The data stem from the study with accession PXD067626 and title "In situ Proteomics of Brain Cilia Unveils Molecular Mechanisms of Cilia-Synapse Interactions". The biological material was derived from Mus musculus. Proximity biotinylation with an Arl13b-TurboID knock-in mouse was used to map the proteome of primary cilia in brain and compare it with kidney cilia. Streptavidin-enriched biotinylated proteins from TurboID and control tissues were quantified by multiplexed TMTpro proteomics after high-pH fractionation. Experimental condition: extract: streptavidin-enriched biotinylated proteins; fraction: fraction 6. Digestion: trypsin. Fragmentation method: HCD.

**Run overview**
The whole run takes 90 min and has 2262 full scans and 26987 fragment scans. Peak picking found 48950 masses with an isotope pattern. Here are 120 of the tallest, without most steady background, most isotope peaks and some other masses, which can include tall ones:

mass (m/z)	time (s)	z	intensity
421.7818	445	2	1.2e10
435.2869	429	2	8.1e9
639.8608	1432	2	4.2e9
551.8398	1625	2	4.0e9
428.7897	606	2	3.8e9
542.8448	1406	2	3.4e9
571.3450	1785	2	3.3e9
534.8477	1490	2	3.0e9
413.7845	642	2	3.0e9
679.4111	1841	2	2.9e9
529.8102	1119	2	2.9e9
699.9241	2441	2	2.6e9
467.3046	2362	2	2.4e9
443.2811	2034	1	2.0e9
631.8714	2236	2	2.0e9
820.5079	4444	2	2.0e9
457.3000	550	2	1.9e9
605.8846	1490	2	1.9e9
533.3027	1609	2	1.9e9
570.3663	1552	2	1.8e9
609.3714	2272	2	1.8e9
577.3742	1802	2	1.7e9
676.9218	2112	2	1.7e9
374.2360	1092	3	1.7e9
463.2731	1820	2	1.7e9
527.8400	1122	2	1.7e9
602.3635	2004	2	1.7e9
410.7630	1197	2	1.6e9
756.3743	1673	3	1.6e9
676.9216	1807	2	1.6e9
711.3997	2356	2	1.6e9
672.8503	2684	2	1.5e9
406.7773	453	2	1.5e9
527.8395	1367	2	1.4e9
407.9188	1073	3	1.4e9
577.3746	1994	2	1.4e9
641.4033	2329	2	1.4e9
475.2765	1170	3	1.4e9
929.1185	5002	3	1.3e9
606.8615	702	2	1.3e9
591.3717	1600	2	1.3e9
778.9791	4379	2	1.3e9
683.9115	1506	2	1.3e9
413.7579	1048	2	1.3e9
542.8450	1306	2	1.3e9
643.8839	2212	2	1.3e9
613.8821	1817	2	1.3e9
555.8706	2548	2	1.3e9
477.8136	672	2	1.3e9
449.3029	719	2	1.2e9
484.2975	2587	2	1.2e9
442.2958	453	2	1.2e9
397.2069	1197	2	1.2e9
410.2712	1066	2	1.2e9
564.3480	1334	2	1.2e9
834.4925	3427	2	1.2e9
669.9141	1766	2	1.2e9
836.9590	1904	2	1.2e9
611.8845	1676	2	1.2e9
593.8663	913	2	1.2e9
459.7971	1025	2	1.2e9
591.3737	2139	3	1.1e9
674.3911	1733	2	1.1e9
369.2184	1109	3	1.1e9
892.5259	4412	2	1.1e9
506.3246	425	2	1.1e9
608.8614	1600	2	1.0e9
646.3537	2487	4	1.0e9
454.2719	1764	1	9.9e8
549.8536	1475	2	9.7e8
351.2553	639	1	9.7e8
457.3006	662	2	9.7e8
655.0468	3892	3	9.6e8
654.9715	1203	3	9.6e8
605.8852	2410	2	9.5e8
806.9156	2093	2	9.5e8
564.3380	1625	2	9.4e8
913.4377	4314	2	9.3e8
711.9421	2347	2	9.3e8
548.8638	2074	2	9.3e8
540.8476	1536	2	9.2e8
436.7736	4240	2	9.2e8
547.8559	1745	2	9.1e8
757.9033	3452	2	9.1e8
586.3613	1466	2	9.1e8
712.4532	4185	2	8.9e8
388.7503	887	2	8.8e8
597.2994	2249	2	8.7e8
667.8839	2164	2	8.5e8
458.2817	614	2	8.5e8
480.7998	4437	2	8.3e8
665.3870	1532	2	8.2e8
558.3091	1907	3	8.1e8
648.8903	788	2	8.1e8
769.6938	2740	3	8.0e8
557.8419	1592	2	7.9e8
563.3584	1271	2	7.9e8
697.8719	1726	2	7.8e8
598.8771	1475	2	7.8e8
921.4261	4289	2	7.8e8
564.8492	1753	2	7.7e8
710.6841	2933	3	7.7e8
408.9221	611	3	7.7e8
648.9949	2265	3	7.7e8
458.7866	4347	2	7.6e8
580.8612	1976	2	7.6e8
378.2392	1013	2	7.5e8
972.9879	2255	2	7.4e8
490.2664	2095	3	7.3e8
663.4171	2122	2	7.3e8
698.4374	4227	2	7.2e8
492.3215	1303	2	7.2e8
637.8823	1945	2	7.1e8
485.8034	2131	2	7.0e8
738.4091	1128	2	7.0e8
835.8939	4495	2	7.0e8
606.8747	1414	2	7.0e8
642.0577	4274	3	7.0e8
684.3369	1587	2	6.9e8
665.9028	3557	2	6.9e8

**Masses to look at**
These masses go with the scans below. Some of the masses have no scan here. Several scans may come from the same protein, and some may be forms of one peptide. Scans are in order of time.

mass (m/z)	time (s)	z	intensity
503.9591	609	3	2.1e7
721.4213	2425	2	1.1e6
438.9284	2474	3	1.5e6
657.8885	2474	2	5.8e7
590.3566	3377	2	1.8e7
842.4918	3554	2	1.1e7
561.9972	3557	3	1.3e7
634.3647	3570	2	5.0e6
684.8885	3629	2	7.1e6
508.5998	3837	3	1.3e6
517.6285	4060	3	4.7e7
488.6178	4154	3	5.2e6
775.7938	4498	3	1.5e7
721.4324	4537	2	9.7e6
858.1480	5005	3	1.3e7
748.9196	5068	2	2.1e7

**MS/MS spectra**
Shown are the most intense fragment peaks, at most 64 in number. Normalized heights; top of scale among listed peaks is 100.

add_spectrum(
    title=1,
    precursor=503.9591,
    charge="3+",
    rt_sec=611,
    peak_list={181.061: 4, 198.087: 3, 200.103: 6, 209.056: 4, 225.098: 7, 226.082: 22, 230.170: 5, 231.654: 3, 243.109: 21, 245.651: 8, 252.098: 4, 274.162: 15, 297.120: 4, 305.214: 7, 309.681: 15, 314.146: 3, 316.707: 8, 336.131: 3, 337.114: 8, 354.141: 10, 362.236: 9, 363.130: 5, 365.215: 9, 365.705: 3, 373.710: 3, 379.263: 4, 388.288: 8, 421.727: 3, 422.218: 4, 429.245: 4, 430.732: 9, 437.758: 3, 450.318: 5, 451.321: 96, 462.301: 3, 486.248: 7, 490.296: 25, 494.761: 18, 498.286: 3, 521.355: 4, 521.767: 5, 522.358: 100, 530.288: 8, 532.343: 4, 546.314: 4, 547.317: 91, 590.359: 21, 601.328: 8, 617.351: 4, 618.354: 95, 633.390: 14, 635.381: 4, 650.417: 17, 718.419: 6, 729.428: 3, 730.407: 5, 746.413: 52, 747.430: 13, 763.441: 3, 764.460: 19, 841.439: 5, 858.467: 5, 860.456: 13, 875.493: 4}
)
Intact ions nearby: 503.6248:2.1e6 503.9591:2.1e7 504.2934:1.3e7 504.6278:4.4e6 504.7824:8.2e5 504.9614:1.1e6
Interpreted peaks:
  451.321 y1 +K(tmtpro)
  522.358 y2 +A
  650.417 y3 +Q
  764.460 y4 +N
  362.236 b1 +(tmtpro)-G
  490.296 b2 +Q
  547.317 b3 +G
  618.354 b4 +A
  746.413 b5 +Q
  860.456 b6 +N
  633.390 y3-NH3
  747.430 y4-NH3
  875.493 y5-NH3
  530.288 b3-NH3
  601.328 b4-NH3
  462.301 a2
  590.359 a4
  718.419 a5
  498.286 precursor-NH3+++
  200.103 int. AQ
  243.109 int. QN
  314.146 int. AQN
  305.214 tag ion
Proposed sequence: (tmtpro)-GQGAQNQAK(tmtpro), probability 99%

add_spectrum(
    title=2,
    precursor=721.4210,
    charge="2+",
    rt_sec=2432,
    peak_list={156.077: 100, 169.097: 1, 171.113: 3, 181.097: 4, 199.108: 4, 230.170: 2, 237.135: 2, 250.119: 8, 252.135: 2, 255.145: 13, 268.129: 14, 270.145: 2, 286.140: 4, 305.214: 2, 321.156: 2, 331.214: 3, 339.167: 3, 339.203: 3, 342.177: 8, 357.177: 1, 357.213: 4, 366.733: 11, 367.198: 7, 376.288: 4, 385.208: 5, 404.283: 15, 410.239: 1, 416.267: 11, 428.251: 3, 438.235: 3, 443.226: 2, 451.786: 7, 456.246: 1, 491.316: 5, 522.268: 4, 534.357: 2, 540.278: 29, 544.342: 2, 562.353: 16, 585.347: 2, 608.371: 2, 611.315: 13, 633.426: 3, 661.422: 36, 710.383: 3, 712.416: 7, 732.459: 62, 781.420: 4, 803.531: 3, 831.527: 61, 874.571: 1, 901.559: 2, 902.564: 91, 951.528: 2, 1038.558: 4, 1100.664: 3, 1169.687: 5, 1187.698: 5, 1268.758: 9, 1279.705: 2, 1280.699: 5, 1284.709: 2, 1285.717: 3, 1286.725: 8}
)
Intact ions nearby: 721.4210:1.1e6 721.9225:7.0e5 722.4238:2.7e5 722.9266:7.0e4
Interpreted peaks:
  156.077 y1 +H
  255.145 y2 +V
  342.177 y3 +S
  443.226 y4 +T
  540.278 y5 +P
  611.315 y6 +A
  710.383 y7 +V
  781.420 y8 +A
  951.528 y10 +AV
  1038.558 y11 +S
  404.283 b1 +(tmtpro)-V
  491.316 b2 +S
  562.353 b3 +A
  661.422 b4 +V
  732.459 b5 +A
  831.527 b6 +V
  902.564 b7 +A
  1100.664 b9 +PT
  1187.698 b10 +S
  237.135 y2-H2O
  522.268 y5-H2O
  544.342 b3-H2O
  1169.687 b10-H2O
  1268.758 b11-H2O
  376.288 a1
  534.357 a3
  633.426 a4
  803.531 a6
  874.571 a7
  712.416 precursor-H2O++
  169.097 int. AP
  171.113 int. AV
  181.097 int. PT-H2O
  199.108 int. PT
  252.135 int. APT-H2O
  268.129 int. PTS-H2O
  270.145 int. APT
  286.140 int. PTS
  339.203 int. AVAP
  357.177 int. APTS
  385.208 int. PTSV
  305.214 tag ion
Proposed sequence: (tmtpro)-VSAVAVAPTSVH, probability 99%

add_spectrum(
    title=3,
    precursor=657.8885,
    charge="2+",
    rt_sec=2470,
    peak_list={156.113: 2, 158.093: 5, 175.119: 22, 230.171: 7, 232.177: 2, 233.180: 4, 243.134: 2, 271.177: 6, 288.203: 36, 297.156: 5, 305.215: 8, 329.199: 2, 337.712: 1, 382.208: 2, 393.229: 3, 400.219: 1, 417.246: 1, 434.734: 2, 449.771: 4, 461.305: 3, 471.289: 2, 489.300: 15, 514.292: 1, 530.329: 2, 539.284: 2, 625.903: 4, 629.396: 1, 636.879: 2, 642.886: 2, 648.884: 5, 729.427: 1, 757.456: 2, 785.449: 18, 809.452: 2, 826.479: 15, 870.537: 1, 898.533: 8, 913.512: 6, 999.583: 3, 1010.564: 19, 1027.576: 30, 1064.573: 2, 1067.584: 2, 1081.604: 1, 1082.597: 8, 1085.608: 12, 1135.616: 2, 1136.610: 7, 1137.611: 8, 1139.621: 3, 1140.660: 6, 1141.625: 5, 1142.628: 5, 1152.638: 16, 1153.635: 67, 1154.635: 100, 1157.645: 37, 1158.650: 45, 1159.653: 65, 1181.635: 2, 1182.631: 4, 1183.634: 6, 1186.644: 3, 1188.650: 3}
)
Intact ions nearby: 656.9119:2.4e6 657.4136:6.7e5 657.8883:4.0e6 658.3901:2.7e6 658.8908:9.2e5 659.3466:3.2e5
Interpreted peaks:
  175.119 y1 +R
  288.203 y2 +L
  417.246 y3 +E
  530.329 y4 +L
  729.427 y6 +AQ
  826.479 y7 +P
  913.512 y8 +S
  489.300 b2 +(tmtpro)-PS
  785.449 b5 +PAQ
  898.533 b6 +L
  1027.576 b7 +E
  1140.660 b8 +L
  158.093 y1-NH3
  271.177 y2-NH3
  400.219 y3-NH3
  809.452 y7-NH3
  471.289 b2-H2O
  461.305 a2
  757.456 a5
  870.537 a6
  999.583 a7
  648.884 precursor-H2O++
  297.156 int. PAQ
  539.284 int. PAQLE
  305.215 tag ion
Proposed sequence: (tmtpro)-PSPAQLELR, probability 99%

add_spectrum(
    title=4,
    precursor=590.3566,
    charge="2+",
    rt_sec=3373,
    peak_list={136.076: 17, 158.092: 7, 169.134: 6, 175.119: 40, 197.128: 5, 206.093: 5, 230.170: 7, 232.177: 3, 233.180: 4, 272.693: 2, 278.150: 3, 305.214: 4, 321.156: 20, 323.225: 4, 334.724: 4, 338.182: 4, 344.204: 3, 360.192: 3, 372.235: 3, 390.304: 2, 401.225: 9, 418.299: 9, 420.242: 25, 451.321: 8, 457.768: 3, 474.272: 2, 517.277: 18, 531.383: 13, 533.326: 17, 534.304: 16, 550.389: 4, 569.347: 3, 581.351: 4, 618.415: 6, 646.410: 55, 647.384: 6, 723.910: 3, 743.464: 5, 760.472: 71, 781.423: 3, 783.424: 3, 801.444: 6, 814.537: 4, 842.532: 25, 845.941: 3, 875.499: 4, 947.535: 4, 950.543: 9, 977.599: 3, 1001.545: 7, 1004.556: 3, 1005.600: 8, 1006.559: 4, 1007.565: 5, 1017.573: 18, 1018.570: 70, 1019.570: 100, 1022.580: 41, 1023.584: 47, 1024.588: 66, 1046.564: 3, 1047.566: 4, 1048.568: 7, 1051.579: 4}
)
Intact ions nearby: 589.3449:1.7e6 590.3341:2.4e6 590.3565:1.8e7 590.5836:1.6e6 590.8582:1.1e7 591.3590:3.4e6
Interpreted peaks:
  175.119 y1 +R
  338.182 y2 +Y
  534.304 y4 +PV
  647.384 y5 +L
  760.472 y6 +L
  420.242 b1 +(tmtpro)-D
  533.326 b2 +L
  646.410 b3 +L
  743.464 b4 +P
  842.532 b5 +V
  1005.600 b6 +Y
  158.092 y1-NH3
  321.156 y2-NH3
  517.277 y4-NH3
  618.415 a3
  814.537 a5
  977.599 a6
  581.351 precursor-H2O++
  360.192 int. PVY
  136.076 Imm-Y
  305.214 tag ion
Proposed sequence: (tmtpro)-DLLPVYR, probability 99%

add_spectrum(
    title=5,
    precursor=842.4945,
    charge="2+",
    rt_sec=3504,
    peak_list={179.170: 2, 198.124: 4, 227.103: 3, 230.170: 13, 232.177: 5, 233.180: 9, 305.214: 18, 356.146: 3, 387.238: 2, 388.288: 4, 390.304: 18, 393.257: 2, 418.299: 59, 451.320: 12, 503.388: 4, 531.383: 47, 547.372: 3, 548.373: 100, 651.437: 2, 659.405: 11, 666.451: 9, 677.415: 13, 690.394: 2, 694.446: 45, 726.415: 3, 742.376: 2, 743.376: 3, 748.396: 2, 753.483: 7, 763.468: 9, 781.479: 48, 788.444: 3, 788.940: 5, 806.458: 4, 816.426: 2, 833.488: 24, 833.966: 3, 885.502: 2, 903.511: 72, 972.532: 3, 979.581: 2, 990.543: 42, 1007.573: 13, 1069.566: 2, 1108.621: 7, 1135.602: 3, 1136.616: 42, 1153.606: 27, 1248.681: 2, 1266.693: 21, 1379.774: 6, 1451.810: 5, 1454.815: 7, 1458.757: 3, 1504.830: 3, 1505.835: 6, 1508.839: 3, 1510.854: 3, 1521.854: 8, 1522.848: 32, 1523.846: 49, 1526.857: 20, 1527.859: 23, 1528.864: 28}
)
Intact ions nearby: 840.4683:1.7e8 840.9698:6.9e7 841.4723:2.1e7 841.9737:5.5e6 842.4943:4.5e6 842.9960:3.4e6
Interpreted peaks:
  451.320 y1 +K(tmtpro)
  548.373 y2 +P
  677.415 y3 +E
  806.458 y4 +E
  903.511 y5 +P
  990.543 y6 +S
  1153.606 y7 +Y
  1266.693 y8 +L
  418.299 b1 +(tmtpro)-L
  531.383 b2 +L
  694.446 b3 +Y
  781.479 b4 +S
  1007.573 b6 +PE
  1136.616 b7 +E
  659.405 y3-H2O
  788.444 y4-H2O
  885.502 y5-H2O
  972.532 y6-H2O
  1135.602 y7-H2O
  1248.681 y8-H2O
  763.468 b4-H2O
  390.304 a1
  503.388 a2
  666.451 a3
  753.483 a4
  979.581 a6
  1108.621 a7
  833.488 precursor-H2O++
  227.103 int. PE
  356.146 int. PEE
  305.214 tag ion
Proposed sequence: (tmtpro)-LLYSPEEPK(tmtpro), probability 99%

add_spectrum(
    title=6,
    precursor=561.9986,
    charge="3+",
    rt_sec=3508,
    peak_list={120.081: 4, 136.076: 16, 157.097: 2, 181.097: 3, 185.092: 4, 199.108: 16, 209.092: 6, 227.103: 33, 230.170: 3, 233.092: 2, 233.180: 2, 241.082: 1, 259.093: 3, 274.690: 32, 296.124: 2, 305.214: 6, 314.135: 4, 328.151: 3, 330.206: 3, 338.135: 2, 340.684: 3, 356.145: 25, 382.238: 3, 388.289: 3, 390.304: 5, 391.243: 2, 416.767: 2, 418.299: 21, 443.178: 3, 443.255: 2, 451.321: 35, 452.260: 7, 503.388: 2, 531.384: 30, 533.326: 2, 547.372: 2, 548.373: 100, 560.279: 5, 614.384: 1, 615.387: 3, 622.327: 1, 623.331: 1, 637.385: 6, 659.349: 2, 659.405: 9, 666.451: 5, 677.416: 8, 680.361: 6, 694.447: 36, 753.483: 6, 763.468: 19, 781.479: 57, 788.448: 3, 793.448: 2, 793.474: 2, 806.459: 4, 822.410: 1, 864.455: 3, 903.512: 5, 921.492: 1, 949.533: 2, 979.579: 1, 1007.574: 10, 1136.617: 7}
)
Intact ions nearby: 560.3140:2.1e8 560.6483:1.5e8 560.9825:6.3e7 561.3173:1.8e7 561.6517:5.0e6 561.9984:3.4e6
The same neutral mass as scan 5, in a different charge state and at about the same time. Recurring here: scan 5's b4, b6, b7, y1, y2, y3, y4 and y5.
Interpreted peaks:
  451.321 y1 +K(tmtpro)
  548.373 y2 +P
  274.690 y2++
  677.416 y3 +E
  806.459 y4 +E
  903.512 y5 +P
  452.260 y5++
  418.299 b1 +(tmtpro)-L
  531.384 b2 +L
  694.447 b3 +Y
  781.479 b4 +S
  1007.574 b6 +PE
  1136.617 b7 +E
  659.405 y3-H2O
  330.206 y3-H2O++
  788.448 y4-H2O
  443.255 y5-H2O++
  763.468 b4-H2O
  390.304 a1
  503.388 a2
  666.451 a3
  753.483 a4
  979.579 a6
  157.097 int. SP-CO
  185.092 int. SP
  199.108 int. PE-CO
  209.092 int. PE-H2O
  227.103 int. PE
  241.082 int. EE-H2O
  259.093 int. EE
  296.124 int. SPE-H2O
  314.135 int. SPE
  338.135 int. PEE-H2O
  356.145 int. PEE
  443.178 int. SPEE
  136.076 Imm-Y
  305.214 tag ion
Proposed sequence: (tmtpro)-LLYSPEEPK(tmtpro), probability 99%

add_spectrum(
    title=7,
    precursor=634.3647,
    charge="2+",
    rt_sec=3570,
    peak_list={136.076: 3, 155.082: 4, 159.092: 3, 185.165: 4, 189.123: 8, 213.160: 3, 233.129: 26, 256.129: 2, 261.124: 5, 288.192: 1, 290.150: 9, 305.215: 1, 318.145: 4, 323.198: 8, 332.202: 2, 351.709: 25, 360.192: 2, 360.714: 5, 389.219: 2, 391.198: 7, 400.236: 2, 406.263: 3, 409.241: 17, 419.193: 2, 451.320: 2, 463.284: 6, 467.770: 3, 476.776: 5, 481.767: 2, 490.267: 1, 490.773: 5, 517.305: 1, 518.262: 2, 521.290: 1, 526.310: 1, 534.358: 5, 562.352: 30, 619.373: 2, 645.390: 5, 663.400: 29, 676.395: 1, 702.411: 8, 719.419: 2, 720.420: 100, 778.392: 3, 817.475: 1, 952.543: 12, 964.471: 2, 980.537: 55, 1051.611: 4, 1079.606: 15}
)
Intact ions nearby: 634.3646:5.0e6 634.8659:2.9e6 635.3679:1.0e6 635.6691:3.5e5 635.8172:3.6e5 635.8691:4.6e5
Interpreted peaks:
  189.123 y2 +LG
  288.192 y3 +V
  406.263 b1 +(tmtpro)-T
  463.284 b2 +G
  562.352 b3 +V
  663.400 b4 +T
  720.420 b5 +G
  817.475 b6 +P
  980.537 b7 +Y
  1079.606 b8 +V
  645.390 b4-H2O
  702.411 b5-H2O
  534.358 a3
  952.543 a7
  1051.611 a8
  155.082 int. GP
  185.165 int. VL-CO
  213.160 int. VL
  233.129 int. PY-CO
  256.129 int. TGP
  261.124 int. PY
  318.145 int. GPY
  360.192 int. PYV
  419.193 int. TGPY
  136.076 Imm-Y
  305.215 tag ion
Proposed sequence: (tmtpro)-TGVTGPYVLG, probability 99%

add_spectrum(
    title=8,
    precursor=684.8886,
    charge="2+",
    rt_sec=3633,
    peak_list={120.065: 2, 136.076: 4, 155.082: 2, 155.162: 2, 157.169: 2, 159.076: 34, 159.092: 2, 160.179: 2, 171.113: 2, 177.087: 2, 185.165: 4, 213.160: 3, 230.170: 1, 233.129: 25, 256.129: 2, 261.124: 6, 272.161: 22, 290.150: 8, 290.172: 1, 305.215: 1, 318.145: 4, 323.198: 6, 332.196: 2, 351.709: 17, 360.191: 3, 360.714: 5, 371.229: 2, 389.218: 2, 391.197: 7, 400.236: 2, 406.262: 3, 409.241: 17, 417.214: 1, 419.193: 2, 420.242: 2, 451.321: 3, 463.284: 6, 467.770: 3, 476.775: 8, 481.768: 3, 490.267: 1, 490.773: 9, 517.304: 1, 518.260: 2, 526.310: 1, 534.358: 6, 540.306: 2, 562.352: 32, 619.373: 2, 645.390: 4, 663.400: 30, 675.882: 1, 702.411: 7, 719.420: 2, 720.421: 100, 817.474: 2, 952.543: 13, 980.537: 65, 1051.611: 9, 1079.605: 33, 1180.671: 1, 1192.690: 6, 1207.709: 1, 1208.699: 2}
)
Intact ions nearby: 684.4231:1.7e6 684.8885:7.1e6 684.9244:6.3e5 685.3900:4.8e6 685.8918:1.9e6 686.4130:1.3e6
Against scan 7, this peptide measures about 101.05 Da heavier. Recurring here: that scan's b1, b2, b3, b4, b5, b6, b7 and b8. Moved by the same mass: scan 7's y2 to 290.172 (y3 here).
Interpreted peaks:
  120.065 y1 +T
  177.087 y2 +G
  290.172 y3 +L
  406.262 b1 +(tmtpro)-T
  463.284 b2 +G
  562.352 b3 +V
  663.400 b4 +T
  720.421 b5 +G
  817.474 b6 +P
  980.537 b7 +Y
  1079.605 b8 +V
  1192.690 b9 +L
  159.076 y2-H2O
  272.161 y3-H2O
  371.229 y4-H2O
  645.390 b4-H2O
  702.411 b5-H2O
  534.358 a3
  952.543 a7
  1051.611 a8
  675.882 precursor-H2O++
  155.082 int. GP
  171.113 int. LG
  185.165 int. VL-CO
  213.160 int. VL
  233.129 int. PY-CO
  256.129 int. TGP
  261.124 int. PY
  318.145 int. GPY
  360.191 int. PYV
  417.214 int. GPYV
  419.193 int. TGPY
  136.076 Imm-Y
  305.215 tag ion
Proposed sequence: (tmtpro)-TGVTGPYVLGT, probability 99%

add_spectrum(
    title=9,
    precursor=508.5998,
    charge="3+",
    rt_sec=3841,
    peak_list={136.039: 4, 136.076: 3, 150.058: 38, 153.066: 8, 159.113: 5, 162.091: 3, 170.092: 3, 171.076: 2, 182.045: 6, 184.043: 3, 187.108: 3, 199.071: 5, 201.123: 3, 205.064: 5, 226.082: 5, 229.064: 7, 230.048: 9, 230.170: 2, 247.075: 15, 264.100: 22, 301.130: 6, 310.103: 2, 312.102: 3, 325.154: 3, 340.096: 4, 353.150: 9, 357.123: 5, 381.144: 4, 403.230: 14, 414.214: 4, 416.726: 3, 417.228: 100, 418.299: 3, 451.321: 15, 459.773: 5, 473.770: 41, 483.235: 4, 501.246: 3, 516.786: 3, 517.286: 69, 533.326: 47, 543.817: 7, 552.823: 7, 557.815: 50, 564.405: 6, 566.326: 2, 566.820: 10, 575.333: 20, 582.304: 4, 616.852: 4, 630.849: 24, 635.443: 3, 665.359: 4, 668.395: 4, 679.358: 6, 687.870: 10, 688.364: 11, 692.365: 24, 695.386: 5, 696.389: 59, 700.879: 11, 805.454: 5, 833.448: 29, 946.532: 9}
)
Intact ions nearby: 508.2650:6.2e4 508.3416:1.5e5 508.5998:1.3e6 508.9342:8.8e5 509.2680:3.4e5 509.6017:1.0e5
Interpreted peaks:
  150.058 y1 +M
  264.100 y2 +N
  418.299 b1 +(tmtpro)-L
  533.326 b2 +D
  696.389 b3 +Y
  833.448 b4 +H
  417.228 b4++
  946.532 b5 +I
  473.770 b5++
  517.286 b6++ +S
  566.820 b7++ +V
  630.849 b8++ +Q
  687.870 b9++ +N
  247.075 y2-NH3
  557.815 b7-H2O++
  679.358 b9-NH3++
  668.395 a3
  805.454 a4
  159.113 int. SV-CO
  187.108 int. SV
  201.123 int. IS
  301.130 int. YH
  414.214 int. YHI
  501.246 int. YHIS
  136.076 Imm-Y
Proposed sequence: (tmtpro)-LDYHISVQNM, probability 99%

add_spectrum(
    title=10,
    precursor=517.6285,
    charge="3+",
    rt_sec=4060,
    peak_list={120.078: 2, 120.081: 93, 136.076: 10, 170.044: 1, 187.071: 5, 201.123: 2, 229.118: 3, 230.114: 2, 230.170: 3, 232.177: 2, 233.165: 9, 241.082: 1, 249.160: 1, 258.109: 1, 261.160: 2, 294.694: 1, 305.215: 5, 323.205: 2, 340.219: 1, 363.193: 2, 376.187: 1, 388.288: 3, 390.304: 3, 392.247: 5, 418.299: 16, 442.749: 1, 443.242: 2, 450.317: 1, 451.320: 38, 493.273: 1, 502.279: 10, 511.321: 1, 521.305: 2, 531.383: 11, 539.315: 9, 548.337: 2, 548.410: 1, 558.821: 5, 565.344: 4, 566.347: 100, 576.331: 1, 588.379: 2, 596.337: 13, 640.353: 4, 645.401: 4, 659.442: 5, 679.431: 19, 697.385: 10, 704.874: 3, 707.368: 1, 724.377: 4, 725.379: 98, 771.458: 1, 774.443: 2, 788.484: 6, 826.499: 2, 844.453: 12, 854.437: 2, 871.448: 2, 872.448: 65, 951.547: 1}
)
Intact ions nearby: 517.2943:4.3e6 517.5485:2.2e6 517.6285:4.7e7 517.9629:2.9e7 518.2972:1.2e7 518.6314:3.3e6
Interpreted peaks:
  451.320 y1 +K(tmtpro)
  566.347 y2 +D
  679.431 y3 +I
  340.219 y3++
  826.499 y4 +F
  392.247 b1 +(tmtpro)-S
  539.315 b2 +F
  596.337 b3 +G
  725.379 b4 +E
  872.448 b5 +F
  548.337 y2-H2O
  521.305 b2-H2O
  707.368 b4-H2O
  854.437 b5-H2O
  511.321 a2
  697.385 a4
  844.453 a5
  187.071 int. GE
  201.123 int. ID-CO
  229.118 int. ID
  233.165 int. FI-CO
  261.160 int. FI
  376.187 int. FID
  120.081 Imm-F
  305.215 tag ion
Proposed sequence: (tmtpro)-SFGEFIDK(tmtpro), probability 99%

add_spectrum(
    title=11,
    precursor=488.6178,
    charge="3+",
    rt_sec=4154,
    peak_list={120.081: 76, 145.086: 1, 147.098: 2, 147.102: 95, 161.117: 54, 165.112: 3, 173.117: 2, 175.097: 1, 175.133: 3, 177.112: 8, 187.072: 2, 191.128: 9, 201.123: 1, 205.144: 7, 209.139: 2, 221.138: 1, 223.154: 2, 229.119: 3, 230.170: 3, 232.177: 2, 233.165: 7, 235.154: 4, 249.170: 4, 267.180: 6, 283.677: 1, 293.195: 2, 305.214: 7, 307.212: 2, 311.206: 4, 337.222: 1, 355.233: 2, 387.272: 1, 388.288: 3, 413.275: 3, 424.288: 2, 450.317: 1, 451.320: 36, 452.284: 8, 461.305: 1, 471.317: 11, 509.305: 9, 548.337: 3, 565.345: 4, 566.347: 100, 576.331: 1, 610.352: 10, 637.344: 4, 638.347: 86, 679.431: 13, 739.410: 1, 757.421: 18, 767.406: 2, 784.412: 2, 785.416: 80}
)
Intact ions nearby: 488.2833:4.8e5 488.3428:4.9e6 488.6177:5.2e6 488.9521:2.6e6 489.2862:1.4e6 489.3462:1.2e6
Against scan 10, the neutral mass is about 87.03 Da lighter. Recurring here: scan 10's y1, y2 and y3. Shifted by that mass: scan 10's b2 to 452.284 (b1 here), b3 to 509.305 (b2 here), b4 to 638.347 (b3 here), b5 to 785.416 (b4 here).
Interpreted peaks:
  451.320 y1 +K(tmtpro)
  566.347 y2 +D
  283.677 y2++
  679.431 y3 +I
  452.284 b1 +(tmtpro)-F
  509.305 b2 +G
  638.347 b3 +E
  785.416 b4 +F
  548.337 y2-H2O
  767.406 b4-H2O
  424.288 a1
  610.352 a3
  757.421 a4
  187.072 int. GE
  201.123 int. ID-CO
  229.119 int. ID
  120.081 Imm-F
  305.214 tag ion
Proposed sequence: (tmtpro)-FGEFIDK(tmtpro), probability 99%

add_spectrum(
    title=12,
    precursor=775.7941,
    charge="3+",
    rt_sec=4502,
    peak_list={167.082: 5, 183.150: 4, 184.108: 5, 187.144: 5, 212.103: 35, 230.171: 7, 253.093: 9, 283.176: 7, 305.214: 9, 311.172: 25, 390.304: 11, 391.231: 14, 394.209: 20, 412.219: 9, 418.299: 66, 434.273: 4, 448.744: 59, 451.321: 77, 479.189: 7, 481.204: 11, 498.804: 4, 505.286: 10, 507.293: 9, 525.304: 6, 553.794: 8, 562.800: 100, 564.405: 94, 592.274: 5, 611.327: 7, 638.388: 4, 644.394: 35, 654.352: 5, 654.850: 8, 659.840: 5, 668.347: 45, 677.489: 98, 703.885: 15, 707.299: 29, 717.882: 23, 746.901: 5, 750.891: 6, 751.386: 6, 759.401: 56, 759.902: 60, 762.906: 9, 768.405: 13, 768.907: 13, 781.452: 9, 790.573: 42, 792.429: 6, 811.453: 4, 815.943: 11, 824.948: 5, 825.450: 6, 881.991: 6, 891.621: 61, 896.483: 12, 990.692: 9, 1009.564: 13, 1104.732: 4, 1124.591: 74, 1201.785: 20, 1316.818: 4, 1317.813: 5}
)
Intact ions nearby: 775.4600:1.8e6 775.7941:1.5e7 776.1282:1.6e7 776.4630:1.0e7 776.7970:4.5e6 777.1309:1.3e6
Interpreted peaks:
  451.321 y1 +K(tmtpro)
  564.405 y2 +L
  677.489 y3 +I
  790.573 y4 +I
  891.621 y5 +T
  990.692 y6 +V
  1104.732 y7 +N
  1201.785 y8 +P
  1316.818 y9 +D
  418.299 b1 +(tmtpro)-I
  644.394 b3 +PE
  781.452 b4 +H
  391.231 b4++
  896.483 b5 +D
  448.744 b5++
  1009.564 b6 +L
  505.286 b6++
  1124.591 b7 +D
  562.800 b7++
  611.327 b8++ +P
  668.347 b9++ +N
  717.882 b10++ +V
  768.405 b11++ +T
  824.948 b12++ +I
  553.794 b7-H2O++
  659.840 b9-NH3++
  759.401 b11-H2O++
  815.943 b12-H2O++
  390.304 a1
  184.108 int. PN-CO
  212.103 int. PN
  253.093 int. HD
  311.172 int. PNV
  412.219 int. PNVT
  479.189 int. PEHD
  481.204 int. HDLD
  525.304 int. PNVTI
  592.274 int. PEHDL
  638.388 int. PNVTII
  707.299 int. PEHDLD
  305.214 tag ion
  759.902 b11-H2O++ 13C
  768.907 b11++ 13C
  825.450 b12++ 13C
  1317.813 y9 13C
Proposed sequence: (tmtpro)-IPEHDLDPNVTIILK(tmtpro), probability 99%

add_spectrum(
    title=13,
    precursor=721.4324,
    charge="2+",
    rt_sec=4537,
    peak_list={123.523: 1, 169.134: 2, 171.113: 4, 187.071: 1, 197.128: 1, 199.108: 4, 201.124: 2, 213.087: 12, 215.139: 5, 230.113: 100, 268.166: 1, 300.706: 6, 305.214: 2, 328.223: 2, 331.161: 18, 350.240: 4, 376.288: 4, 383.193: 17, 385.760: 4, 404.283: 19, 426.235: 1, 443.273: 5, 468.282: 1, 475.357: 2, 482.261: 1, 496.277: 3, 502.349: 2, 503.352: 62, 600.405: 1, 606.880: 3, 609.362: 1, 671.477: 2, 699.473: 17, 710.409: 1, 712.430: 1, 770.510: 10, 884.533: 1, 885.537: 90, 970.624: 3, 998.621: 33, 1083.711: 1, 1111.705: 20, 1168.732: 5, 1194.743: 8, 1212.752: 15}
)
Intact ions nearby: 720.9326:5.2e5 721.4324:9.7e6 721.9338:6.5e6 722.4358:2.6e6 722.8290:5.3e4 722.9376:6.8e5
Interpreted peaks:
  230.113 y2 +PN
  331.161 y3 +T
  404.283 b1 +(tmtpro)-V
  503.352 b2 +V
  600.405 b3 +P
  699.473 b4 +V
  770.510 b5 +A
  885.537 b6 +D
  998.621 b7 +I
  1111.705 b8 +I
  1212.752 b9 +T
  213.087 y2-NH3
  426.235 y4-H2O
  1194.743 b9-H2O
  376.288 a1
  475.357 a2
  671.477 a4
  970.624 a7
  1083.711 a8
  712.430 precursor-H2O++
  169.134 int. VP-CO
  171.113 int. VA
  187.071 int. AD
  197.128 int. VP
  199.108 int. TP
  215.139 int. IT
  268.166 int. PVA
  328.223 int. IIT
  383.193 int. PVAD
  496.277 int. PVADI
  609.362 int. PVADII
  305.214 tag ion
Proposed sequence: (tmtpro)-VVPVADIITPN, probability 99%

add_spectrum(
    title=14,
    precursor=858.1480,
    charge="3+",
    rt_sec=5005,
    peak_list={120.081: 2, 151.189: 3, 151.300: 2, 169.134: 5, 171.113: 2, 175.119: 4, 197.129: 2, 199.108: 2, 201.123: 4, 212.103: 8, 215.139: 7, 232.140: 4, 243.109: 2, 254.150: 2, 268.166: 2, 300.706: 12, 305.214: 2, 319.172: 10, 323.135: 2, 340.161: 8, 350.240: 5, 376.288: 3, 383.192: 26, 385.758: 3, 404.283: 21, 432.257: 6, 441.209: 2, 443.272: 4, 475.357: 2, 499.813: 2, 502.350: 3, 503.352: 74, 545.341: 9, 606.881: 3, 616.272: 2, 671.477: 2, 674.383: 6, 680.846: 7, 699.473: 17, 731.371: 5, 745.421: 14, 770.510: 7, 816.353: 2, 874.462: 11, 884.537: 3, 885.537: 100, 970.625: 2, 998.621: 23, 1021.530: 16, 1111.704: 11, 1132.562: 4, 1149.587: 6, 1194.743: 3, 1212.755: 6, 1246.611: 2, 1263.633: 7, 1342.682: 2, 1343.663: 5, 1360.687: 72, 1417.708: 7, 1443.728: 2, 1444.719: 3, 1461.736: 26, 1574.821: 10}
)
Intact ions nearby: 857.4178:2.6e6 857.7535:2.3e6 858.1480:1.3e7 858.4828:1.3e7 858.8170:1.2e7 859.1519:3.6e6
Against scan 13, the neutral mass is about 1130.57 Da heavier. The peaks in common include that scan's b1, b2, b4, b5, b6, b7, b8 and b9. Moved by the same mass: scan 13's y2 to 1360.687 (y12 here), y3 to 1461.736 (y13 here).
Interpreted peaks:
  175.119 y1 +R
  232.140 y2 +G
  319.172 y3 +S
  432.257 y4 +L
  545.341 y5 +L
  674.383 y6 +E
  745.421 y7 +A
  874.462 y8 +E
  1021.530 y9 +F
  1149.587 y10 +Q
  1263.633 y11 +N
  1360.687 y12 +P
  680.846 y12++
  1461.736 y13 +T
  731.371 y13++
  1574.821 y14 +I
  404.283 b1 +(tmtpro)-V
  503.352 b2 +V
  699.473 b4 +PV
  770.510 b5 +A
  885.537 b6 +D
  998.621 b7 +I
  1111.704 b8 +I
  1212.755 b9 +T
  1132.562 y10-NH3
  1246.611 y11-NH3
  1342.682 y12-H2O
  1343.663 y12-NH3
  1443.728 y13-H2O
  1444.719 y13-NH3
  1194.743 b9-H2O
  376.288 a1
  475.357 a2
  671.477 a4
  970.625 a7
  169.134 int. VP-CO
  171.113 int. VA
  197.129 int. VP
  199.108 int. TP
  201.123 int. LS
  212.103 int. PN
  215.139 int. IT
  243.109 int. NQ
  268.166 int. PVA
  340.161 int. PNQ
  383.192 int. PVAD
  441.209 int. TPNQ
  616.272 int. PNQFE
  120.081 Imm-F
  305.214 tag ion
Proposed sequence: (tmtpro)-VVPVADIITPNQFEAELLSGR, probability 99%

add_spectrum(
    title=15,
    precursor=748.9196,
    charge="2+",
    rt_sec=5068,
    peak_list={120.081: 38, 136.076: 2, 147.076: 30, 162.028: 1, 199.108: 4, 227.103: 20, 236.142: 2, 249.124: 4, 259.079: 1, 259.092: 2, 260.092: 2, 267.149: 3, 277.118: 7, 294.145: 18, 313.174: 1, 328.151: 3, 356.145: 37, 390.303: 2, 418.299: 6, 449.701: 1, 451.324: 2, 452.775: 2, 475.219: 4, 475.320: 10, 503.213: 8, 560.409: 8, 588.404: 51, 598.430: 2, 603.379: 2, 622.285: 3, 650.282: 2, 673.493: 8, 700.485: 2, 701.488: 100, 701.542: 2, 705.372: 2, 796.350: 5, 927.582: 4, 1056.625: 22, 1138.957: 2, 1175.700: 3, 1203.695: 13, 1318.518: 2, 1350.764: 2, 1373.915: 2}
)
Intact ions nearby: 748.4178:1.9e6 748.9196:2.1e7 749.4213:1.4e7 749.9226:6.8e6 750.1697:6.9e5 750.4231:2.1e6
Interpreted peaks:
  147.076 y1 +Q
  294.145 y2 +F
  796.350 y6
  418.299 b1 +(tmtpro)-L
  475.320 b2 +G
  588.404 b3 +L
  701.488 b4 +I
  927.582 b6 +PE
  1056.625 b7 +E
  1203.695 b8 +F
  1350.764 b9 +F
  277.118 y2-NH3
  390.303 a1
  560.409 a3
  673.493 a4
  1175.700 a8
  199.108 int. PE-CO
  227.103 int. PE
  259.092 int. EE
  356.145 int. PEE
  503.213 int. PEEF
  650.282 int. PEEFF
  120.081 Imm-F
Proposed sequence: (tmtpro)-LGLIPEEFFQ, probability 99%

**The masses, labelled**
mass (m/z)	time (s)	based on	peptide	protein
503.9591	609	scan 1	(tmtpro)-GQGAQNQAK(tmtpro)	Rrbp1
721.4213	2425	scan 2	(tmtpro)-VSAVAVAPTSVH	Rrbp1
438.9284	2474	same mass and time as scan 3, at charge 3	(tmtpro)-PSPAQLELR	Pdxk
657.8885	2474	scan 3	(tmtpro)-PSPAQLELR	Pdxk
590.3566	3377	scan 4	(tmtpro)-DLLPVYR	Pdxk
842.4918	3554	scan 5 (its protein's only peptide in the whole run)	(tmtpro)-LLYSPEEPK(tmtpro)	Nadk2 (rests on one peptide)
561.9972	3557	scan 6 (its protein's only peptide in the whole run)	(tmtpro)-LLYSPEEPK(tmtpro)	Nadk2 (rests on one peptide)
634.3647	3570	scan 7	(tmtpro)-TGVTGPYVLG	Atp5pb
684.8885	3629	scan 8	(tmtpro)-TGVTGPYVLGT	Atp5pb
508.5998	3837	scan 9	(tmtpro)-LDYHISVQNM	Atp5pb
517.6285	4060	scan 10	(tmtpro)-SFGEFIDK(tmtpro)	Atp5pb
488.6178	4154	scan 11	(tmtpro)-FGEFIDK(tmtpro)	Atp5pb
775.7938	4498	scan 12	(tmtpro)-IPEHDLDPNVTIILK(tmtpro)	Rrbp1
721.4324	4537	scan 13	(tmtpro)-VVPVADIITPN	Pdxk
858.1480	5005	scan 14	(tmtpro)-VVPVADIITPNQFEAELLSGR	Pdxk
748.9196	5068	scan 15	(tmtpro)-LGLIPEEFFQ	Atp5pb

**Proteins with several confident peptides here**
- Scans 1, 2 and 12: 3 peptides of Ribosome-binding protein 1 (Rrbp1, Q99PL5). These scans cover residues 83-97, 102-113 and 201-209 of its 1605 residues.
- Scans 3, 4, 13 and 14: 4 peptides of Pyridoxal kinase (Pdxk, Q8K183). These scans cover residues 131-137, 140-160 and 284-292 of its 312 residues.
- Scans 7, 8, 9, 10, 11 and 15: 6 peptides of ATP synthase peripheral stalk subunit b, mitochondrial (Atp5pb, Q9CQQ7). These scans cover residues 56-65, 71-81, 119-126 and 197-206 of its 256 residues.